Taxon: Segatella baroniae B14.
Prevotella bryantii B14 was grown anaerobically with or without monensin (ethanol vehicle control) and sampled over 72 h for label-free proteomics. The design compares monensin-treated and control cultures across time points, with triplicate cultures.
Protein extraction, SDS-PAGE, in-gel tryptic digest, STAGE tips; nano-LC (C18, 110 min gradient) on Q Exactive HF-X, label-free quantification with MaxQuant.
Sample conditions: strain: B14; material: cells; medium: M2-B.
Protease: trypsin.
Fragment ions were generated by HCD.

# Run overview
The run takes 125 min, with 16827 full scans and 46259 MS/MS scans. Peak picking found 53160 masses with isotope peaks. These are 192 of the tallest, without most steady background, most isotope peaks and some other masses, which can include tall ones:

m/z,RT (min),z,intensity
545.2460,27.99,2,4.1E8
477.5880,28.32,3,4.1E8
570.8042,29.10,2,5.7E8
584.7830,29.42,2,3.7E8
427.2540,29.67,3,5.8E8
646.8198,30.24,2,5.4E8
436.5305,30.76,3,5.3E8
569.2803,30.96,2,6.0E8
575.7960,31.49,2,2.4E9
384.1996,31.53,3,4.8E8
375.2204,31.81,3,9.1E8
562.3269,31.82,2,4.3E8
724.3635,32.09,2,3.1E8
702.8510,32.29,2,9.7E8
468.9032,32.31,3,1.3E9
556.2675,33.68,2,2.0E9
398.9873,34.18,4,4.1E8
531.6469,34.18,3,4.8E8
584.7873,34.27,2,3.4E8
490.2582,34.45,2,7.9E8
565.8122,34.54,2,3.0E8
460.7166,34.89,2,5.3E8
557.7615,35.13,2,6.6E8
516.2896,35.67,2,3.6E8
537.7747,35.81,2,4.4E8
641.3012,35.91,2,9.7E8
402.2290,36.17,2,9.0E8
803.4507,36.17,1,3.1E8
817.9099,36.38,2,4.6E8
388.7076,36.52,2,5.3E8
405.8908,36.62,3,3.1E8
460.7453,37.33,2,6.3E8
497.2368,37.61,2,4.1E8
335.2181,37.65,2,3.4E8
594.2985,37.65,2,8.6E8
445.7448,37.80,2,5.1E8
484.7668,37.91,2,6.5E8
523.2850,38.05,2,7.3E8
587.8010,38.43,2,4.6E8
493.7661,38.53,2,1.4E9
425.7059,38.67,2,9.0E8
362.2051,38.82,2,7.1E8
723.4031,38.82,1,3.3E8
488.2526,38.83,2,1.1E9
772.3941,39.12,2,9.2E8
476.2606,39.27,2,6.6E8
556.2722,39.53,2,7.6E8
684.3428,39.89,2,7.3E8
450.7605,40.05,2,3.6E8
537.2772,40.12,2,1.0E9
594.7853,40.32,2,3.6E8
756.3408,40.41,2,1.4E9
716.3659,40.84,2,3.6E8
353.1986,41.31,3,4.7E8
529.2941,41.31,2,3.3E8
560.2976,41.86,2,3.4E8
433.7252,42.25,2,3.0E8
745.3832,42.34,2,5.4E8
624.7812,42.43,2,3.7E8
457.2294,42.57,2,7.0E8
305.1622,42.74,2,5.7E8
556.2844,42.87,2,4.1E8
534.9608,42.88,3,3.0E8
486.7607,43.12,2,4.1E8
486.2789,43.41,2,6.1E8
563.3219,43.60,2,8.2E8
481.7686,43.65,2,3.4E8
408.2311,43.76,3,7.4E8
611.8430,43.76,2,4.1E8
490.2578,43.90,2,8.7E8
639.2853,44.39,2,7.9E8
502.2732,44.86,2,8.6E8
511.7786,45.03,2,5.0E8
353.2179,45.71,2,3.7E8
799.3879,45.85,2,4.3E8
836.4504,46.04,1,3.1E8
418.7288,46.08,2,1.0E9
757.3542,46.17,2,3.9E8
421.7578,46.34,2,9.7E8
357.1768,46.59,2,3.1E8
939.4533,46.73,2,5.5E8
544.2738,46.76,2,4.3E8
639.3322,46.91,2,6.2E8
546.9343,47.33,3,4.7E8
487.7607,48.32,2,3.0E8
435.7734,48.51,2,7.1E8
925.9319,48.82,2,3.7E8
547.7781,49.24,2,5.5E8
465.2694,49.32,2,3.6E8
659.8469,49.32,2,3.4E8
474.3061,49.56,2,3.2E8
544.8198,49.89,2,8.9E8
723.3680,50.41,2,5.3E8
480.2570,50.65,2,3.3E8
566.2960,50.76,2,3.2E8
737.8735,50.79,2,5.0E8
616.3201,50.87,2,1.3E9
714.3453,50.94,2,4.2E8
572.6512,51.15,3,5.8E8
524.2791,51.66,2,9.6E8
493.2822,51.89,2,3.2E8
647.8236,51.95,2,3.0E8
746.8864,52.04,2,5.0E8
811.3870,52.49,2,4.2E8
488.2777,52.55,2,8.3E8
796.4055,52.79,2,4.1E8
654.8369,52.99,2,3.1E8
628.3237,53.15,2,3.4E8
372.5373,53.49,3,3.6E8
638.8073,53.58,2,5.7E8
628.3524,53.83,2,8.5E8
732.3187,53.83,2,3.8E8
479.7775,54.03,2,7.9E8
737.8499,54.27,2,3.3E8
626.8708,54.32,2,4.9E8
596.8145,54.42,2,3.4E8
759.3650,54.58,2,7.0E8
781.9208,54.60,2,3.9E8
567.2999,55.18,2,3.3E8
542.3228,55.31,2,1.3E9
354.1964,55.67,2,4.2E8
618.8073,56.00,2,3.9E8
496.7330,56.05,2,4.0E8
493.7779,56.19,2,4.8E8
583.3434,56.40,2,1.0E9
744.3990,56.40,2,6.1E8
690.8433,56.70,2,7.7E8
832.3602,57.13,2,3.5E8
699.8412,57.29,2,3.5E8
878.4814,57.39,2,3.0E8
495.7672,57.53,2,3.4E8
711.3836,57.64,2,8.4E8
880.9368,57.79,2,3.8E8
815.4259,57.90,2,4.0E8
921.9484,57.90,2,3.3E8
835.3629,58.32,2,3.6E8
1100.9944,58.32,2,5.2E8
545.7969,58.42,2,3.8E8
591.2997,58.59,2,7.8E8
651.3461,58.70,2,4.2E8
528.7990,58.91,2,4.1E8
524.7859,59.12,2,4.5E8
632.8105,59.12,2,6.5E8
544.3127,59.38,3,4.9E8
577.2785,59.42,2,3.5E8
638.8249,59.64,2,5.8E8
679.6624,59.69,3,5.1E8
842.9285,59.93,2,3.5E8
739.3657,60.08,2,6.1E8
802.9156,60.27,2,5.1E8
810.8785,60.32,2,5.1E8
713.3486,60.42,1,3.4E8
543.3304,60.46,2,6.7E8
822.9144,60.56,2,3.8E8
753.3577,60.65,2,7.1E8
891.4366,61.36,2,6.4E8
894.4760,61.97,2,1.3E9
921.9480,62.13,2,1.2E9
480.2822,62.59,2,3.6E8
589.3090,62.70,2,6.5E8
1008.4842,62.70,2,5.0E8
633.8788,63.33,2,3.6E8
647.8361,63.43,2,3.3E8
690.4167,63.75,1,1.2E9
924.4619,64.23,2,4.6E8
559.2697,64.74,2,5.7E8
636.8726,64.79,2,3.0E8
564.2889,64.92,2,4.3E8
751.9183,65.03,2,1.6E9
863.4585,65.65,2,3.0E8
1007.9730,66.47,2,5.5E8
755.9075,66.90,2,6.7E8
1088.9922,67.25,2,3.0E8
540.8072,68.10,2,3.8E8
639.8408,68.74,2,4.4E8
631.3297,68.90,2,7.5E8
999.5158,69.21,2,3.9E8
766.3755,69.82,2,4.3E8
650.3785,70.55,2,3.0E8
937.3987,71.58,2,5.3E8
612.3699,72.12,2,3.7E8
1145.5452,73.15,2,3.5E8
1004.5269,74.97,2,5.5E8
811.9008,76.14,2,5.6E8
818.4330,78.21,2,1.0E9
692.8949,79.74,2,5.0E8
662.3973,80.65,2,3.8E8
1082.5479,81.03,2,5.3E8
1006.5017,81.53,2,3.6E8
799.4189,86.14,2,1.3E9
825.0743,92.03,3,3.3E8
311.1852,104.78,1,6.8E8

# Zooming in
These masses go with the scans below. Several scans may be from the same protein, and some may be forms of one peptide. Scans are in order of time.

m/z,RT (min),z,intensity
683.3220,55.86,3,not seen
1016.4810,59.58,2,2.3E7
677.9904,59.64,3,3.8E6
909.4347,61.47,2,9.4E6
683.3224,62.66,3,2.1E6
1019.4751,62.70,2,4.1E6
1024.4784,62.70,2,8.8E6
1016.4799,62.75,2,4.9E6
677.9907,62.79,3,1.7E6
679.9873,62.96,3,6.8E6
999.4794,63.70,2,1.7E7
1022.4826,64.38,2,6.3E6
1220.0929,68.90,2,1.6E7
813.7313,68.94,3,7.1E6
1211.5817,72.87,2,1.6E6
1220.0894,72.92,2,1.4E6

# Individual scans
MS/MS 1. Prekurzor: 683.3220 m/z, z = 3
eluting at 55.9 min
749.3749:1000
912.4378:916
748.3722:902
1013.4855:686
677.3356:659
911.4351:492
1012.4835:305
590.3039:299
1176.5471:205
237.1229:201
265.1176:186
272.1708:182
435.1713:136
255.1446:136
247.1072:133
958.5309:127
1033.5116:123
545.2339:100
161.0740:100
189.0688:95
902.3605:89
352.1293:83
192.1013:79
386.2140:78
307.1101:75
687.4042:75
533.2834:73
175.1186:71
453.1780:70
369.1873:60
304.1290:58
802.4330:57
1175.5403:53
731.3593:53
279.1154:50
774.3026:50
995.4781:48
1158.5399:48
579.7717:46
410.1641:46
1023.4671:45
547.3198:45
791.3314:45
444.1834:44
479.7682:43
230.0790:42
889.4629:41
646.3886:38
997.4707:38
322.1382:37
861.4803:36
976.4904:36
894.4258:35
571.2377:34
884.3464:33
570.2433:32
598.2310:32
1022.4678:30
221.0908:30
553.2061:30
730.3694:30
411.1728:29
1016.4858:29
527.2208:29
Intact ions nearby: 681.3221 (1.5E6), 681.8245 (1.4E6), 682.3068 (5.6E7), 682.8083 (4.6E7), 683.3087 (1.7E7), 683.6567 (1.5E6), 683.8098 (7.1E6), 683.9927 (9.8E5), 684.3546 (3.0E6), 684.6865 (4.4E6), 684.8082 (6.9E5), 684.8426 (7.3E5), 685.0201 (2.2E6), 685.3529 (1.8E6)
Annotated peaks:
- 527.2208: b5-H2O
- 545.2339: b5
- 687.4042: y7
- 774.3026: b7
- 802.4330: y8
- 884.3464: b8-H2O
- 889.4629: y9
- 902.3605: b8
- 976.4904: y10
- 1016.4858: y11-NH3
- 1033.5116: y11
Putative IDs:
- TPGAW(+31.99)NDQIGSSDGGVDLVK, probability 35%

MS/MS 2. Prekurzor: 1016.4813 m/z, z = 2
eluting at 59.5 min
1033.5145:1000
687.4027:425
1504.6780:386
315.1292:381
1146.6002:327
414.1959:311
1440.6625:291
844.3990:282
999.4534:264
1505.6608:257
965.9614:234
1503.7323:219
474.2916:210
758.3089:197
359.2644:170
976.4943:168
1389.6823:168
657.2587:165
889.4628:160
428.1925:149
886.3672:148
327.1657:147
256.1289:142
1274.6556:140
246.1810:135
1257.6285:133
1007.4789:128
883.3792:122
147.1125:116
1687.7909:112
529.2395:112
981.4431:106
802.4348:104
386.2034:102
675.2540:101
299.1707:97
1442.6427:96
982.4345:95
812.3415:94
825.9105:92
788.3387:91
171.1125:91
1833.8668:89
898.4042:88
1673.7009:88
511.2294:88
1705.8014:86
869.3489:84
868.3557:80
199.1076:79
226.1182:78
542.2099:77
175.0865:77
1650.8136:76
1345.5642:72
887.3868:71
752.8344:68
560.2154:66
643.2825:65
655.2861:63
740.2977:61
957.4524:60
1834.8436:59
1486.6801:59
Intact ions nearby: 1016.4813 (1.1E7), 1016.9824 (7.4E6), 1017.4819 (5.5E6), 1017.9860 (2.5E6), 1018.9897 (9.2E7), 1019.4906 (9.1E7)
Annotated peaks:
- 147.1125: y1
- 171.1125: a2
- 199.1076: b2
- 226.1182: internal-PGA
- 246.1810: y2
- 256.1289: b3
- 299.1707: a4
- 327.1657: b4
- 359.2644: y3
- 386.2034: internal-QIGS
- 414.1959: internal-DQIG
- 428.1925: internal-PGAW(+15.99)
- 474.2916: y4
- 511.2294: b5-H2O
- 529.2395: b5
- 643.2825: b6
- 657.2587: internal-PGAW(+15.99)ND
- 687.4027: y7
- 740.2977: b7-H2O
- 758.3089: b7
- 802.4348: y8
- 844.3990: y16-H2O^2
- 868.3557: b8-H2O
- 869.3489: b8-NH3
- 886.3672: b8
- 889.4628: y9
- 957.4524: y19-NH3^2
- 965.9614: y19^2
- 976.4943: y10
- 981.4431: b9-H2O
- 982.4345: b9-NH3
- 999.4534: b9
- 1007.4789: p-H2O^2
- 1033.5145: y11
- 1146.6002: y12
- 1257.6285: y13-NH3
- 1274.6556: y13
- 1345.5642: b13
- 1389.6823: y14
- 1503.7323: y15
- 1673.7009: b17
- 1687.7909: y16-H2O
- 1705.8014: y16
- 1833.8668: y18
Putative IDs:
- TPGAW(+15.99)NDQIGSSDGGVDLVK, probability 90%

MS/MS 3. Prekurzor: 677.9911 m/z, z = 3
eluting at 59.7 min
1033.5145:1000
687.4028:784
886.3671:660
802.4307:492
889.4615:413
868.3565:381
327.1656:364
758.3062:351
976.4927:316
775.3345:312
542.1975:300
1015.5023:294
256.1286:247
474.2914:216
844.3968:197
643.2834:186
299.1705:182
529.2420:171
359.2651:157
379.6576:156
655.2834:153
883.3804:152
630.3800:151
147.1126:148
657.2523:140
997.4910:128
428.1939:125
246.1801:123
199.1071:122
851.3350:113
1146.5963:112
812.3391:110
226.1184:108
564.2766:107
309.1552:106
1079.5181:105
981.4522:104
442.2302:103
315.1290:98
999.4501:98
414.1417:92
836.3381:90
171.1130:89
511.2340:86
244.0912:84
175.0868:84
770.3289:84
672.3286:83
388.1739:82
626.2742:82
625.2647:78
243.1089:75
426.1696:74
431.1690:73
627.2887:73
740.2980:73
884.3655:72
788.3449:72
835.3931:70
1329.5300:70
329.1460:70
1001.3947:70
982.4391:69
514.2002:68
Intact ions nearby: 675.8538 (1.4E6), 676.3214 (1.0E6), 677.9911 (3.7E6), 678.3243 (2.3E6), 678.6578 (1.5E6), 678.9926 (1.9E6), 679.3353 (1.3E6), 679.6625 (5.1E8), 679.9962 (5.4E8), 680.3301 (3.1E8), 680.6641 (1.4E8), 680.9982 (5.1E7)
The same neutral mass as scan 2, at another charge and at about the same time. Recurring here: scan 2's y3, y4, y7, y8, y9, y10, y11 and y12.
Annotated peaks:
- 147.1126: y1
- 171.1130: a2
- 199.1071: b2
- 226.1184: internal-PGA
- 244.0912: internal-DQ
- 246.1801: y2
- 256.1286: b3
- 299.1705: a4
- 309.1552: b4-H2O
- 327.1656: b4
- 329.1460: internal-DGGV
- 359.2651: y3
- 428.1939: internal-PGAW(+15.99)
- 474.2914: y4
- 511.2340: b5-H2O
- 529.2420: b5
- 630.3800: y6
- 643.2834: b6
- 687.4028: y7
- 740.2980: b7-H2O
- 758.3062: b7
- 802.4307: y8
- 844.3968: y16-H2O^2
- 868.3565: b8-H2O
- 886.3671: b8
- 889.4615: y9
- 976.4927: y10
- 999.4501: b9
- 1015.5023: y11-H2O
- 1033.5145: y11
- 1146.5963: y12
Putative IDs:
- TPGAW(+15.99)NDQIGSSDGGVDLVK, probability 90%

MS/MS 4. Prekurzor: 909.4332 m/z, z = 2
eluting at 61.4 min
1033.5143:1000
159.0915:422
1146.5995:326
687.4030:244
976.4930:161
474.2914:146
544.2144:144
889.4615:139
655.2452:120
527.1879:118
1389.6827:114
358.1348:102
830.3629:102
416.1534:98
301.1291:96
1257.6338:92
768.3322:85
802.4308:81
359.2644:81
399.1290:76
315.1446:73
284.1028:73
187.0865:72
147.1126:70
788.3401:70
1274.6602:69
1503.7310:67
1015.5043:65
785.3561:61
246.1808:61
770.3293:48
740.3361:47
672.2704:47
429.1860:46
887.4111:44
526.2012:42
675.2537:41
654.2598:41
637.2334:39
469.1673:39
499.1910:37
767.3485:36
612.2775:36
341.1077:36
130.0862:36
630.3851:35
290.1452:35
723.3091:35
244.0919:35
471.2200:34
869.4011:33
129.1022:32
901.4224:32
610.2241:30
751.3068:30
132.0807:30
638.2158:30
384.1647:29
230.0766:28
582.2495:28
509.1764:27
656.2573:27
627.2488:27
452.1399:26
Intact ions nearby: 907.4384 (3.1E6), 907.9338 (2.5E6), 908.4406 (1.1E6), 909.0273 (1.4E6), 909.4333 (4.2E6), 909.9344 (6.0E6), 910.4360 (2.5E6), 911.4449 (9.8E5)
Relative to scan 2, the neutral mass is about 214.10 Da lighter. Shared peaks include scan 2's y8, y9, y10, y11, y12, y13, y14 and y15. Shifted by that mass: that scan's b5 to 315.1446 (b3 here), b6 to 429.1860 (b4 here), b7 to 544.2144 (b5 here), b8 to 672.2704 (b6 here), b9 to 785.3561 (b7 here).
Annotated peaks:
- 129.1022: y1-H2O
- 130.0862: y1-NH3
- 147.1126: y1
- 159.0915: immonium W
- 230.0766: internal-ND
- 244.0919: internal-DQ
- 246.1808: y2
- 301.1291: internal-WN
- 315.1446: b3
- 358.1348: internal-NDQ
- 359.2644: y3
- 416.1534: internal-WND
- 429.1860: b4
- 471.2200: internal-NDQI
- 474.2914: y4
- 526.2012: b5-H2O
- 527.1879: b5-NH3
- 544.2144: b5
- 630.3851: y6
- 654.2598: b6-H2O
- 655.2452: b6-NH3
- 672.2704: b6
- 687.4030: y7
- 767.3485: b7-H2O
- 768.3322: b7-NH3
- 785.3561: b7
- 802.4308: y8
- 889.4615: y9
- 976.4930: y10
- 1015.5043: y11-H2O
- 1033.5143: y11
- 1146.5995: y12
- 1257.6338: y13-NH3
- 1274.6602: y13
- 1389.6827: y14
- 1503.7310: y15
Putative IDs:
- GAWNDQIGSSDGGVDLVK, probability 99%

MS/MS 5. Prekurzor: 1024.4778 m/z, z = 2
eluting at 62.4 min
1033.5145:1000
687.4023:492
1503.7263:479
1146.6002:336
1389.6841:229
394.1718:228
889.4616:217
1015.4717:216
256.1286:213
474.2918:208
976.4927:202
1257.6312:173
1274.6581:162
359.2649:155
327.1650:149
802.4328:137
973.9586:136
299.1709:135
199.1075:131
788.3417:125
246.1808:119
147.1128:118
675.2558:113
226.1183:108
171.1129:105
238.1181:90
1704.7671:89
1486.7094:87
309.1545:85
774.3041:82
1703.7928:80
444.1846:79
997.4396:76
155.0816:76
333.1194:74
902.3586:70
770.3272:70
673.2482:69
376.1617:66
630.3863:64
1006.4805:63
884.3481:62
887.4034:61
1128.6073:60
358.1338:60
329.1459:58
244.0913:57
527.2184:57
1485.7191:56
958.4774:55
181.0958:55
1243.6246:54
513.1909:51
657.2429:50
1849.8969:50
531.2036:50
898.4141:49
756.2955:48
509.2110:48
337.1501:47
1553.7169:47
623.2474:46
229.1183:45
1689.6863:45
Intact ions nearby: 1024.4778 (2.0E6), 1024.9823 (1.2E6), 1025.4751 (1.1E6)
Compared with scan 3, this peptide measures about 15.99 Da heavier. Shared peaks include scan 3's y4, y6, y7, y8, y9, y10, y11 and y12. Moved by the same mass: that scan's b7 to 774.3041, b8 to 902.3586.
Annotated peaks:
- 147.1128: y1
- 155.0816: internal-PG
- 171.1129: a2
- 181.0958: b2-H2O
- 199.1075: b2
- 226.1183: internal-PGA
- 229.1183: internal-DL
- 238.1181: b3-H2O
- 244.0913: internal-DQ
- 246.1808: y2
- 256.1286: b3
- 299.1709: a4
- 309.1545: b4-H2O
- 327.1650: b4
- 329.1459: internal-DGGV
- 333.1194: internal-W(+31.99)N
- 358.1338: internal-NDQ
- 359.2649: y3
- 444.1846: internal-PGAW(+31.99)
- 474.2918: y4
- 630.3863: y6
- 687.4023: y7
- 756.2955: b7-H2O
- 774.3041: b7
- 802.4328: y8
- 884.3481: b8-H2O
- 889.4616: y9
- 902.3586: b8
- 958.4774: y10-H2O
- 973.9586: y19^2
- 976.4927: y10
- 997.4396: b9-H2O
- 1015.4717: p-H2O^2
- 1033.5145: y11
- 1146.6002: y12
- 1257.6312: y13-NH3
- 1274.6581: y13
- 1389.6841: y14
- 1485.7191: y15-H2O
- 1486.7094: y15-NH3
- 1503.7263: y15
- 1689.6863: b17
- 1703.7928: y16-H2O
- 1704.7671: y16-NH3
Putative IDs:
- TPGAW(+31.99)NDQIGSSDGGVDLVK, probability 90%

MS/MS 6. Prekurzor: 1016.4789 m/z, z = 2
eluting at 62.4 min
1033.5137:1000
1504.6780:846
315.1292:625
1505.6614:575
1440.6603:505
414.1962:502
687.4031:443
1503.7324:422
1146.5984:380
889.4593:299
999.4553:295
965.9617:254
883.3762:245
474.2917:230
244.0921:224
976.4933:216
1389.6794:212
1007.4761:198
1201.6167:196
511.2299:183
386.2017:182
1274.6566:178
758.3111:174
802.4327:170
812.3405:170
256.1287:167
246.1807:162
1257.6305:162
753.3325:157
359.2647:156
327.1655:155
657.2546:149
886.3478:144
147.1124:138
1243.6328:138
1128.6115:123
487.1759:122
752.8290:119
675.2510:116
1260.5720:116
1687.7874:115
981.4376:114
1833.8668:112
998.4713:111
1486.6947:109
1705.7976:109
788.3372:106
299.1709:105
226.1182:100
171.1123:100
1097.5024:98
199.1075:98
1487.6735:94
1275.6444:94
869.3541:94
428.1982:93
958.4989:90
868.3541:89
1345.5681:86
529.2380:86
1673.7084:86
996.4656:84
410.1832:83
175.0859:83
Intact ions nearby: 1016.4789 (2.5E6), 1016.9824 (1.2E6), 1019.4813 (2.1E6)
The same precursor as scan 2, but 3 min later. Shared peaks include scan 2's y11, y12, y13, y14, y15, y16, y18 and y19^2.
Annotated peaks:
- 147.1124: y1
- 171.1123: a2
- 199.1075: b2
- 226.1182: internal-PGA
- 244.0921: internal-DQ
- 246.1807: y2
- 256.1287: b3
- 299.1709: a4
- 327.1655: b4
- 359.2647: y3
- 386.2017: internal-QIGS
- 414.1962: internal-DQIG
- 474.2917: y4
- 511.2299: b5-H2O
- 529.2380: b5
- 687.4031: y7
- 758.3111: b7
- 802.4327: y8
- 868.3541: b8-H2O
- 869.3541: b8-H2O iso1
- 889.4593: y9
- 965.9617: y19^2
- 976.4933: y10
- 981.4376: b9-H2O
- 999.4553: b9
- 1007.4761: p-H2O^2
- 1033.5137: y11
- 1146.5984: y12
- 1257.6305: y13-NH3
- 1274.6566: y13
- 1345.5681: b13
- 1389.6794: y14
- 1486.6947: y15-NH3
- 1503.7324: y15
- 1673.7084: b17
- 1687.7874: y16-H2O
- 1705.7976: y16
- 1833.8668: y18
Putative IDs:
- TPGAW(+15.99)NDQIGSSDGGVDLVK, probability 90%

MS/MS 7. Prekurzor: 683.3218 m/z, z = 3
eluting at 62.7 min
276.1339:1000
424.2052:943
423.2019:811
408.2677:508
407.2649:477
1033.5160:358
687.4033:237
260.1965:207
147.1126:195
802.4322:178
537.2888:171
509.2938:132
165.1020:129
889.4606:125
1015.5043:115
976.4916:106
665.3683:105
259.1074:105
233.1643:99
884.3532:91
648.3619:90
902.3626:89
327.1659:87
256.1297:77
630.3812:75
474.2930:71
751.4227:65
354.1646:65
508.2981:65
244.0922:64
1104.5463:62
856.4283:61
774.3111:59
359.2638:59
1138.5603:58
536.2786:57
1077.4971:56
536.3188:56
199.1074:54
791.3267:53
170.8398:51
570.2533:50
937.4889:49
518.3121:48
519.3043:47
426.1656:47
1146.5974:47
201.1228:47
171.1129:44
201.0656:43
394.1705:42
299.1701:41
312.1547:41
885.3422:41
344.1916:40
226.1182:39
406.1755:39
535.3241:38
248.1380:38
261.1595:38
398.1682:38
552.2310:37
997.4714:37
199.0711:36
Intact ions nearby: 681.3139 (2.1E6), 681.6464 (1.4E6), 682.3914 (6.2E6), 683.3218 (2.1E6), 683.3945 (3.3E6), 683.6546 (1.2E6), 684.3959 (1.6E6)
Same neutral mass as scan 5, at another charge and at about the same time. Recurring here: that scan's y4, y6, y7, y8, y9, y10, y11 and y12.
Annotated peaks:
- 147.1126: y1
- 171.1129: a2
- 199.1074: b2
- 226.1182: internal-PGA
- 256.1297: b3
- 299.1701: a4
- 327.1659: b4
- 359.2638: y3
- 474.2930: y4
- 630.3812: y6
- 687.4033: y7
- 774.3111: b7
- 802.4322: y8
- 884.3532: b8-H2O
- 885.3422: b8-NH3
- 889.4606: y9
- 902.3626: b8
- 976.4916: y10
- 1015.5043: y11-H2O
- 1033.5160: y11
- 1146.5974: y12
Putative IDs:
- TPGAW(+31.99)NDQIGSSDGGVDLVK, probability 85%

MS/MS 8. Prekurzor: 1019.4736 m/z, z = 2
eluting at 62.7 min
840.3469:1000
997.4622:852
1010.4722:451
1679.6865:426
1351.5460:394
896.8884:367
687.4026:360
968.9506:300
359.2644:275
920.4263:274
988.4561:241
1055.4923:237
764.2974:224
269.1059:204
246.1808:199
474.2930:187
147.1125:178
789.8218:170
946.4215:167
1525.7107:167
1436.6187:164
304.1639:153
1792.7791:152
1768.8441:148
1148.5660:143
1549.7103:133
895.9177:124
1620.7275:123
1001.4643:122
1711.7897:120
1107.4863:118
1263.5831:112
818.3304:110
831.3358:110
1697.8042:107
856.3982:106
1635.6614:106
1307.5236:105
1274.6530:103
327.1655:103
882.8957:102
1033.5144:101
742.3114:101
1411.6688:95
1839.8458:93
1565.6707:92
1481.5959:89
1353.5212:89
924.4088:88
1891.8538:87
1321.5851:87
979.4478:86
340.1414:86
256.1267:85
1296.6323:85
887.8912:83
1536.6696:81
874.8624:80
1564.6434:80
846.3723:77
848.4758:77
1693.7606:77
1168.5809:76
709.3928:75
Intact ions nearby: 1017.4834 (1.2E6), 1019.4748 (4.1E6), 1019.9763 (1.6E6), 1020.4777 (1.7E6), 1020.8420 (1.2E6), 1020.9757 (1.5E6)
Against scan 3, the neutral mass is about 5.98 Da heavier. The peaks in common include scan 3's b3, b4, y1, y2, y3, y4 and y7.
Annotated peaks:
- 147.1125: y1
- 246.1808: y2
- 256.1267: b3
- 327.1655: b4
- 359.2644: y3
- 474.2930: y4
- 687.4026: y7
- 742.3114: b7
- 856.3982: y16^2
- 920.4263: y18^2
- 968.9506: y19^2
- 1010.4722: p-H2O^2
- 1055.4923: y11
- 1168.5809: y12
- 1296.6323: y13
- 1351.5460: b13
- 1411.6688: y14
- 1525.7107: y15
- 1536.6696: a16
- 1564.6434: b16
- 1679.6865: b17
- 1693.7606: y16-H2O
- 1711.7897: y16
- 1792.7791: b18
- 1839.8458: y18
- 1891.8538: b19
Putative IDs:
- TPGAWNDQIGSSDGGVDLVK plus a sodium ion in place of a proton (+21.982 Da), site not determined, probability 90%

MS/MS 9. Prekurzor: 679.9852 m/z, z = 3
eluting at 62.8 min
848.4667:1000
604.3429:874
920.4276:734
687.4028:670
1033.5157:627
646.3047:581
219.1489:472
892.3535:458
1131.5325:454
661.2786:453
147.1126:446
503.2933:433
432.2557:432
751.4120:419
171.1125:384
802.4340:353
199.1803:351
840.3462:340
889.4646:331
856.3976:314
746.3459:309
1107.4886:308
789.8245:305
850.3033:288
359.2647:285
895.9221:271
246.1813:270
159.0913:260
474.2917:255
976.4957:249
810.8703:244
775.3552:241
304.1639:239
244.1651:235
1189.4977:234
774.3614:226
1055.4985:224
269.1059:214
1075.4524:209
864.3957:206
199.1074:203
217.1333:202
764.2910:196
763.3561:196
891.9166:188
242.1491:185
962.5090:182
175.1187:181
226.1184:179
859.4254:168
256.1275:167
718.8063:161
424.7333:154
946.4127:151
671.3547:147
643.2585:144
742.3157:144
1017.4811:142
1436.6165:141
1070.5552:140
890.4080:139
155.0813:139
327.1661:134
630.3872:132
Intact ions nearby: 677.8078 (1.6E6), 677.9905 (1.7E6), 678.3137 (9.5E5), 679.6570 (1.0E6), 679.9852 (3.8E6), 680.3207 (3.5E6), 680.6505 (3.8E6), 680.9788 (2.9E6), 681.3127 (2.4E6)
The same neutral mass as scan 8, in a different charge state and at about the same time. A modification may sit on another residue here, which would move the fragments between the two sites. Recurring here: scan 8's b4, y1, y2, y3, y4, y7, y16^2 and y18^2.
Annotated peaks:
- 147.1126: y1
- 159.0913: immonium W
- 171.1125: a2
- 199.1074: b2
- 226.1184: internal-PGA
- 246.1813: y2
- 256.1275: b3
- 327.1661: b4
- 359.2647: y3
- 474.2917: y4
- 630.3872: y6
- 646.3047: y19^3
- 687.4028: y7
- 763.3561: y15^2
- 764.2910: b7
- 802.4340: y8
- 856.3976: y16^2
- 889.4646: y9
- 891.9166: y17^2
- 892.3535: b8
- 920.4276: y18^2
- 976.4957: y10
- 1033.5157: y11
Putative IDs:
- TPGAWNDQIGSSDGGVDLVK with a sodium ion in place of a proton (+21.982 Da); the site is not settled, probability 90%

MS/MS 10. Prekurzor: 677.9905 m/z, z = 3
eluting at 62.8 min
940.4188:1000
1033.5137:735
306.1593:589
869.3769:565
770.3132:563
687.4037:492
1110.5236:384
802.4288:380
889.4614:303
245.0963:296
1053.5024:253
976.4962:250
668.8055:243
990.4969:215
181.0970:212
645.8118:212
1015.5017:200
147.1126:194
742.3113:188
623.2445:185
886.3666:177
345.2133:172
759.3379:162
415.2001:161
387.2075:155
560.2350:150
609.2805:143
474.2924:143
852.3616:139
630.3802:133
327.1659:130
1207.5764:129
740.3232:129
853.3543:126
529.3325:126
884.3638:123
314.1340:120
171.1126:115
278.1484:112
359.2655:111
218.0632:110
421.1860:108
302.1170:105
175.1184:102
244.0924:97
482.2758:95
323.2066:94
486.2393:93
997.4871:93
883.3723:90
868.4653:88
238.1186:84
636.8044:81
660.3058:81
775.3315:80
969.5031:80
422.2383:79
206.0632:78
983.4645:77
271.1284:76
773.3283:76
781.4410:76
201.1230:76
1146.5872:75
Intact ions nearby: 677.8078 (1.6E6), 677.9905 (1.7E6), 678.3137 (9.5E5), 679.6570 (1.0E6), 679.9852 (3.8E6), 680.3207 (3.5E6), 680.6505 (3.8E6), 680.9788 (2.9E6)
Same neutral mass as scan 2, in a different charge state, but 3 min later. Shared peaks include scan 2's y3, y4, y7, y8, y9, y10, y11 and y12.
Annotated peaks:
- 147.1126: y1
- 171.1126: a2
- 181.0970: b2-H2O
- 238.1186: b3-H2O
- 327.1659: b4
- 359.2655: y3
- 474.2924: y4
- 630.3802: y6
- 687.4037: y7
- 802.4288: y8
- 886.3666: b8
- 889.4614: y9
- 976.4962: y10
- 1015.5017: y11-H2O
- 1033.5137: y11
- 1146.5872: y12
Putative IDs:
- TPGAW(+15.99)NDQIGSSDGGVDLVK, probability 50%

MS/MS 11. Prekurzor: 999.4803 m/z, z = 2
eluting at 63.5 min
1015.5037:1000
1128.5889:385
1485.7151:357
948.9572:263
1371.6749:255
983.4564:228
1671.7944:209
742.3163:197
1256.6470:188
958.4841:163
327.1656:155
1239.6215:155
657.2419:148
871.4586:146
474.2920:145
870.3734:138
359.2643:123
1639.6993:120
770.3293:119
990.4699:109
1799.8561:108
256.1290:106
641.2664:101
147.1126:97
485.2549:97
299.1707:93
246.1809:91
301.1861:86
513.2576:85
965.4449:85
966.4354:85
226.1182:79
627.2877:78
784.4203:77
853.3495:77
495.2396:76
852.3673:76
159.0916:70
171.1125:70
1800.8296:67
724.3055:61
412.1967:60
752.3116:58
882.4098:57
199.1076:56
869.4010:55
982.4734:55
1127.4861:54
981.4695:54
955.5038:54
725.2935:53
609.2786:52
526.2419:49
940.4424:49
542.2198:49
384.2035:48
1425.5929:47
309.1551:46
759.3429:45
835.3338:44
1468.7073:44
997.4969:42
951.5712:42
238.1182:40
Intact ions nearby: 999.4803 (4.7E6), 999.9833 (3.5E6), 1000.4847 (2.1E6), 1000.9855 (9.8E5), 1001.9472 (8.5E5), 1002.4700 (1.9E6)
Compared with scan 6, this peptide measures about 34.00 Da lighter. Recurring here: scan 6's b2, b3, b4, y1, y2, y3 and y4. Shifted by that mass, divided by the ion's charge: scan 6's b17 to 1639.6993, y16 to 1671.7944, y18 to 1799.8561, y19^2 to 948.9572.
Annotated peaks:
- 147.1126: y1
- 159.0916: immonium W
- 171.1125: a2
- 199.1076: b2
- 226.1182: internal-PGA
- 238.1182: b3-H2O
- 246.1809: y2
- 256.1290: b3
- 299.1707: a4
- 309.1551: b4-H2O
- 327.1656: b4
- 359.2643: y3
- 412.1967: internal-PGAW
- 474.2920: y4
- 495.2396: b5-H2O
- 526.2419: internal-PGAWN
- 609.2786: b6-H2O
- 627.2877: b6
- 641.2664: internal-PGAWND
- 724.3055: b7-H2O
- 725.2935: b7-NH3
- 742.3163: b7
- 784.4203: y8
- 852.3673: b8-H2O
- 853.3495: b8-NH3
- 870.3734: b8
- 871.4586: y9
- 940.4424: y19-NH3^2
- 948.9572: y19^2
- 958.4841: y10
- 965.4449: b9-H2O
- 966.4354: b9-NH3
- 983.4564: b9
- 990.4699: p-H2O^2
- 997.4969: y11-H2O
- 1015.5037: y11
- 1128.5889: y12
- 1239.6215: y13-NH3
- 1256.6470: y13
- 1371.6749: y14
- 1425.5929: b15
- 1485.7151: y15
- 1639.6993: b17
- 1671.7944: y16
- 1799.8561: y18
Putative IDs:
- TPGAWNDQIGSSD(-18.01)GGVDLVK, probability 75%
- TPGAWNDQIGSS(-18.01)DGGVDLVK, probability 5%
These differ only in where the modification sits.

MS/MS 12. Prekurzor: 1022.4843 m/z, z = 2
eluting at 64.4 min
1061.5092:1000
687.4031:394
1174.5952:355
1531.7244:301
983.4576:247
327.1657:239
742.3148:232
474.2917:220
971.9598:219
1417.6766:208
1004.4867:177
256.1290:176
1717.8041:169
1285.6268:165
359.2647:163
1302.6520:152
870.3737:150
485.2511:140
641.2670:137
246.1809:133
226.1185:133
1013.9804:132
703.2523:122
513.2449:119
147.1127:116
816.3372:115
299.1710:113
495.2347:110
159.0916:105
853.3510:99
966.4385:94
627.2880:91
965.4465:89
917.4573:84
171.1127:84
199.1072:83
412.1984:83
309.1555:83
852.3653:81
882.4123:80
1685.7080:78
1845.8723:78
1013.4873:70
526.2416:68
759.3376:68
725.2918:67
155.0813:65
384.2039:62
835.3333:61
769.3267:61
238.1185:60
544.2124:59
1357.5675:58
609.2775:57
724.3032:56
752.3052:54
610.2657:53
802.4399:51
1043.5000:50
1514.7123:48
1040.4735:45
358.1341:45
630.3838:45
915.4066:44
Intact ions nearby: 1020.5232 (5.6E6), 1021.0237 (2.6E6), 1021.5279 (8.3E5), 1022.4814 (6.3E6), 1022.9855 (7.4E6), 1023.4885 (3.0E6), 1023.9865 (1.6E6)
Against scan 5, this peptide measures about 3.99 Da lighter. Shared peaks include scan 5's b3, b4, y1, y2, y3, y4, y6 and y7. Moved by the same mass, divided by the ion's charge: scan 5's b17 to 1685.7080, y19^2 to 971.9598.
Annotated peaks:
- 147.1127: y1
- 155.0813: internal-PG
- 159.0916: immonium W
- 171.1127: a2
- 199.1072: b2
- 226.1185: internal-PGA
- 238.1185: b3-H2O
- 246.1809: y2
- 256.1290: b3
- 299.1710: a4
- 309.1555: b4-H2O
- 327.1657: b4
- 358.1341: internal-NDQ
- 359.2647: y3
- 412.1984: internal-PGAW
- 474.2917: y4
- 485.2511: a5
- 495.2347: b5-H2O
- 513.2449: b5
- 526.2416: internal-PGAWN
- 544.2124: internal-WNDQ
- 609.2775: b6-H2O
- 610.2657: b6-NH3
- 627.2880: b6
- 630.3838: y6
- 641.2670: internal-PGAWND
- 687.4031: y7
- 724.3032: b7-H2O
- 725.2918: b7-NH3
- 742.3148: b7
- 852.3653: b8-H2O
- 853.3510: b8-NH3
- 870.3737: b8
- 917.4573: y9
- 965.4465: b9-H2O
- 966.4385: b9-NH3
- 971.9598: y19^2
- 983.4576: b9
- 1004.4867: y10
- 1013.4873: p-H2O^2
- 1013.9804: p-H2O^2 iso1
- 1040.4735: b10
- 1043.5000: y11-H2O
- 1061.5092: y11
- 1174.5952: y12
- 1285.6268: y13-NH3
- 1302.6520: y13
- 1357.5675: b13
- 1417.6766: y14
- 1531.7244: y15
- 1685.7080: b17
- 1717.8041: y16
- 1845.8723: y18
Putative IDs:
- TPGAWNDQIGSS(+27.99)DGGVDLVK, probability 85%

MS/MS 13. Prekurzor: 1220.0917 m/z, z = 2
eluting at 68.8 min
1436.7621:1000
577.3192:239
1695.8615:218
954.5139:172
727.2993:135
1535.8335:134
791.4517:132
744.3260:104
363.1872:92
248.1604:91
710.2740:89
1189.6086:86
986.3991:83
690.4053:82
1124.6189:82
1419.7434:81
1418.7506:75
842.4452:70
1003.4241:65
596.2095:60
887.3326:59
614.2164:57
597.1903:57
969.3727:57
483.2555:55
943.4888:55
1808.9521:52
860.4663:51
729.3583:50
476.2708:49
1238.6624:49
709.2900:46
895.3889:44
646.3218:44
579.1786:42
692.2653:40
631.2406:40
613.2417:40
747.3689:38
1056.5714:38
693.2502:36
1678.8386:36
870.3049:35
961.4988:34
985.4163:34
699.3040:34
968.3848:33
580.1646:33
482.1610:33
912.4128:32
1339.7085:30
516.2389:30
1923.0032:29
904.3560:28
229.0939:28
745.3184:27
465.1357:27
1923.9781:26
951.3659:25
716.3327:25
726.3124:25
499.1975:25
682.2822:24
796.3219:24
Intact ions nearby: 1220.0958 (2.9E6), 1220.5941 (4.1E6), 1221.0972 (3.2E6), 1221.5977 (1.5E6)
Annotated peaks:
- 229.0939: b2
- 248.1604: y2
- 363.1872: y3
- 476.2708: y4
- 483.2555: internal-PTNGI
- 577.3192: y5
- 614.2164: b7-NH3
- 631.2406: b7
- 646.3218: internal-PTNGIY
- 690.4053: y6
- 716.3327: a8
- 726.3124: b8-H2O
- 727.2993: b8-NH3
- 744.3260: b8
- 791.4517: y7
- 887.3326: b9-NH3
- 904.3560: b9
- 954.5139: y8
- 985.4163: b10-H2O
- 986.3991: b10-NH3
- 1003.4241: b10
- 1124.6189: y10
- 1238.6624: y11
- 1339.7085: y12
- 1418.7506: y13-H2O
- 1419.7434: y13-NH3
- 1436.7621: y13
- 1535.8335: y14
- 1678.8386: y15-NH3
- 1695.8615: y15
- 1808.9521: y16
- 1923.0032: y17
Putative IDs:
- NNGGSSNIC(+57.02)VPTNGIYTITIDTK, probability 99%

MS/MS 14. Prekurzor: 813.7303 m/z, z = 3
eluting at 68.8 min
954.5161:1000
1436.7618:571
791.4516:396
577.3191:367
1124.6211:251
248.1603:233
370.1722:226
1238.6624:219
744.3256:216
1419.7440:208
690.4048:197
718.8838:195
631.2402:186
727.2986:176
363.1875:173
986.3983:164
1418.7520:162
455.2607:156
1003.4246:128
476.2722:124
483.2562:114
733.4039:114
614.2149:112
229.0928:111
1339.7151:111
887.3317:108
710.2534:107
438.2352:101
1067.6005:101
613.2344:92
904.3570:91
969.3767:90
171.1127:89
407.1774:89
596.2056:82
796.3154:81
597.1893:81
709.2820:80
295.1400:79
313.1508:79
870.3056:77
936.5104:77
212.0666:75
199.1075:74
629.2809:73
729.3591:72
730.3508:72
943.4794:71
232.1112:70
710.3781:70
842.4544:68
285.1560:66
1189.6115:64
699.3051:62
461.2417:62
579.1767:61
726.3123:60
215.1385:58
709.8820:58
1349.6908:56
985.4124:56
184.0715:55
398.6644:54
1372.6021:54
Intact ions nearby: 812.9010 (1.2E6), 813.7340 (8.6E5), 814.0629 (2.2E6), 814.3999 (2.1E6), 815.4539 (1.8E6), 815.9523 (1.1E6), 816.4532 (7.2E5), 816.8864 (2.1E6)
Same neutral mass as scan 13, in a different charge state and at about the same time. The peaks in common include scan 13's y5, y6, y7, y8, y10, y11, y12 and y13.
Annotated peaks:
- 171.1127: internal-GI
- 199.1075: internal-PT
- 212.0666: b2-NH3
- 215.1385: internal-TI
- 229.0928: b2
- 248.1603: y2
- 285.1560: internal-NGI
- 295.1400: internal-PTN-H2O
- 313.1508: internal-PTN
- 363.1875: y3
- 370.1722: internal-PTNG
- 476.2722: y4
- 483.2562: internal-PTNGI
- 577.3191: y5
- 613.2344: b7-H2O
- 614.2149: b7-NH3
- 631.2402: b7
- 690.4048: y6
- 709.8820: y13-H2O^2
- 710.3781: y13-NH3^2
- 718.8838: y13^2
- 726.3123: b8-H2O
- 727.2986: b8-NH3
- 744.3256: b8
- 791.4516: y7
- 887.3317: b9-NH3
- 904.3570: b9
- 936.5104: y8-H2O
- 954.5161: y8
- 985.4124: b10-H2O
- 986.3983: b10-NH3
- 1003.4246: b10
- 1067.6005: y9
- 1124.6211: y10
- 1238.6624: y11
- 1339.7151: y12
- 1372.6021: b14
- 1418.7520: y13-H2O
- 1419.7440: y13-NH3
- 1436.7618: y13
Putative IDs:
- NNGGSSNIC(+57.02)VPTNGIYTITIDTK, probability 99%

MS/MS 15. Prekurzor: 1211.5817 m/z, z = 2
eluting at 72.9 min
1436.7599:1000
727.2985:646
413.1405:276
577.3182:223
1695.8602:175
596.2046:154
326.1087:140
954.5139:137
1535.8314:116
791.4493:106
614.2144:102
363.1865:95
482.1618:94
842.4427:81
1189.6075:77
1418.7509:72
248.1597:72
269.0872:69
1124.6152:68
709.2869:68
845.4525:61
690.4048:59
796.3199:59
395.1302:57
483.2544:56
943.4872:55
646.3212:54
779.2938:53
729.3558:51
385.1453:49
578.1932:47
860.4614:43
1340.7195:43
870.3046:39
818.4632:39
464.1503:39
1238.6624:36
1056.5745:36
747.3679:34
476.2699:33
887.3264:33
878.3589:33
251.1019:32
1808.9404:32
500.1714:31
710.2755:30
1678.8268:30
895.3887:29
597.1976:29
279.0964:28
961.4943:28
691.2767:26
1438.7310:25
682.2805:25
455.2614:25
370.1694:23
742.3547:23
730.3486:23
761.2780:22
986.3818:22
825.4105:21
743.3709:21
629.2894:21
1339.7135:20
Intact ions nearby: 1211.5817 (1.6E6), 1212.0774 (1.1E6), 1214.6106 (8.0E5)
Annotated peaks:
- 248.1597: y2
- 269.0872: b3
- 326.1087: b4
- 363.1865: y3
- 370.1694: internal-PTNG
- 385.1453: a5
- 395.1302: b5-H2O
- 413.1405: b5
- 476.2699: y4
- 482.1618: b6-H2O
- 483.2544: internal-PTNGI
- 500.1714: b6
- 577.3182: y5
- 596.2046: b7-H2O
- 614.2144: b7
- 646.3212: internal-PTNGIY
- 690.4048: y6
- 709.2869: b8-H2O
- 710.2755: b8-NH3
- 727.2985: b8
- 791.4493: y7
- 870.3046: b9-NH3
- 887.3264: b9
- 954.5139: y8
- 1124.6152: y10
- 1238.6624: y11
- 1339.7135: y12
- 1418.7509: y13-H2O
- 1436.7599: y13
- 1535.8314: y14
- 1678.8268: y15-NH3
- 1695.8602: y15
- 1808.9404: y16
Putative IDs:
- N(-17.03)NGGSSNIC(+57.02)VPTNGIYTITIDTK, probability 35%
- NN(-17.03)GGSSNIC(+57.02)VPTNGIYTITIDTK, probability 35%
These differ only in where the modification sits.

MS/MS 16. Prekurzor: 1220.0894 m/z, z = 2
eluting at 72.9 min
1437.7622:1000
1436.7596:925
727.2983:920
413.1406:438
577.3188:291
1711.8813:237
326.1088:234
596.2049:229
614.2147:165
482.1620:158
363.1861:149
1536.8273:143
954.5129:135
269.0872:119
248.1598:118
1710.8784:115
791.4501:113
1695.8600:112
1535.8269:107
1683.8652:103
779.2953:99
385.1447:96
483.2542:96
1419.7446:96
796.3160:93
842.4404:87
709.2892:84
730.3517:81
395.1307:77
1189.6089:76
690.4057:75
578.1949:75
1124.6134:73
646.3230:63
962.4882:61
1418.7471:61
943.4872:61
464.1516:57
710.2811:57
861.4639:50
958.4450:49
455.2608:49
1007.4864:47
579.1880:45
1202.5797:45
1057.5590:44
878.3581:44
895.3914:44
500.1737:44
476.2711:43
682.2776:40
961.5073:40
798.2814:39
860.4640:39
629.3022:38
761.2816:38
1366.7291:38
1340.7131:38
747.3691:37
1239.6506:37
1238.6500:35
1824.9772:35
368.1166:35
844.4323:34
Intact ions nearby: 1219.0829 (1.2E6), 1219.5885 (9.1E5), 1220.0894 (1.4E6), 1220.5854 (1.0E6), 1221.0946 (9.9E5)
Same precursor as scan 13, but 4 min later. Recurring here: scan 13's y6, y7, y8, y10, y11, y13, y14 and y15.
Annotated peaks:
- 248.1598: y2
- 269.0872: b3-NH3
- 326.1088: b4-NH3
- 363.1861: y3
- 413.1406: b5-NH3
- 476.2711: y4
- 483.2542: internal-PTNGI
- 500.1737: b6-NH3
- 577.3188: y5
- 614.2147: b7-NH3
- 646.3230: internal-PTNGIY
- 690.4057: y6
- 727.2983: b8-NH3
- 791.4501: y7
- 954.5129: y8
- 1124.6134: y10
- 1238.6500: y11
- 1239.6506: y11 iso1
- 1418.7471: y13-H2O
- 1419.7446: y13-NH3
- 1436.7596: y13
- 1437.7622: y13 iso1
- 1535.8269: y14
- 1536.8273: y14 iso1
- 1695.8600: y15
Putative IDs:
- NNGGSSNIC(+57.02)VPTNGIYTITIDTK, probability 99%

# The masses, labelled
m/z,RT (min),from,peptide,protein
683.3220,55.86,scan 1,TPGAW(+31.99)NDQIGSSDGGVDLVK (only a guess),"Outer membrane protein (D8DXY1), if the peptide is right"
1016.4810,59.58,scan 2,TPGAW(+15.99)NDQIGSSDGGVDLVK,Outer membrane protein (D8DXY1)
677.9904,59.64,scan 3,TPGAW(+15.99)NDQIGSSDGGVDLVK,Outer membrane protein (D8DXY1)
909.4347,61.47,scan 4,GAWNDQIGSSDGGVDLVK,Outer membrane protein (D8DXY1)
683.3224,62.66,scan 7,TPGAW(+31.99)NDQIGSSDGGVDLVK,Outer membrane protein (D8DXY1)
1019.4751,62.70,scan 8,"TPGAWNDQIGSSDGGVDLVK plus a sodium ion in place of a proton (+21.982 Da), site not determined",Outer membrane protein (D8DXY1)
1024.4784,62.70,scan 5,TPGAW(+31.99)NDQIGSSDGGVDLVK,Outer membrane protein (D8DXY1)
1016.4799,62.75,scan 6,TPGAW(+15.99)NDQIGSSDGGVDLVK,Outer membrane protein (D8DXY1)
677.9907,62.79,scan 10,TPGAW(+15.99)NDQIGSSDGGVDLVK (uncertain),"Outer membrane protein (D8DXY1), if the peptide is right"
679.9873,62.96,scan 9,"TPGAWNDQIGSSDGGVDLVK and a sodium ion in place of a proton (+21.982 Da), position not fixed by the fragments",Outer membrane protein (D8DXY1)
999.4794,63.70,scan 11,TPGAWNDQIGSSD(-18.01)GGVDLVK (site uncertain),Outer membrane protein (D8DXY1)
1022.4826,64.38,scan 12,TPGAWNDQIGSS(+27.99)DGGVDLVK,Outer membrane protein (D8DXY1)
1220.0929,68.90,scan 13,NNGGSSNIC(+57.02)VPTNGIYTITIDTK,Outer membrane protein (D8DXY1)
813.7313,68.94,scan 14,NNGGSSNIC(+57.02)VPTNGIYTITIDTK,Outer membrane protein (D8DXY1)
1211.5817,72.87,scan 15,N(-17.03)NGGSSNIC(+57.02)VPTNGIYTITIDTK (only a guess),"Outer membrane protein (D8DXY1), if the peptide is right"
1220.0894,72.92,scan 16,NNGGSSNIC(+57.02)VPTNGIYTITIDTK,Outer membrane protein (D8DXY1)

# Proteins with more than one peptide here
- Scans 2, 3, 4, 5, 6, 7, 8, 9, 11, 12, 13, 14 and 16: 3 peptides of Outer membrane protein (PBR_0330, D8DXY1, Segatella baroniae). These scans cover residues 233-275 of its 402 residues. Scans 1, 10 and 15 may belong here too.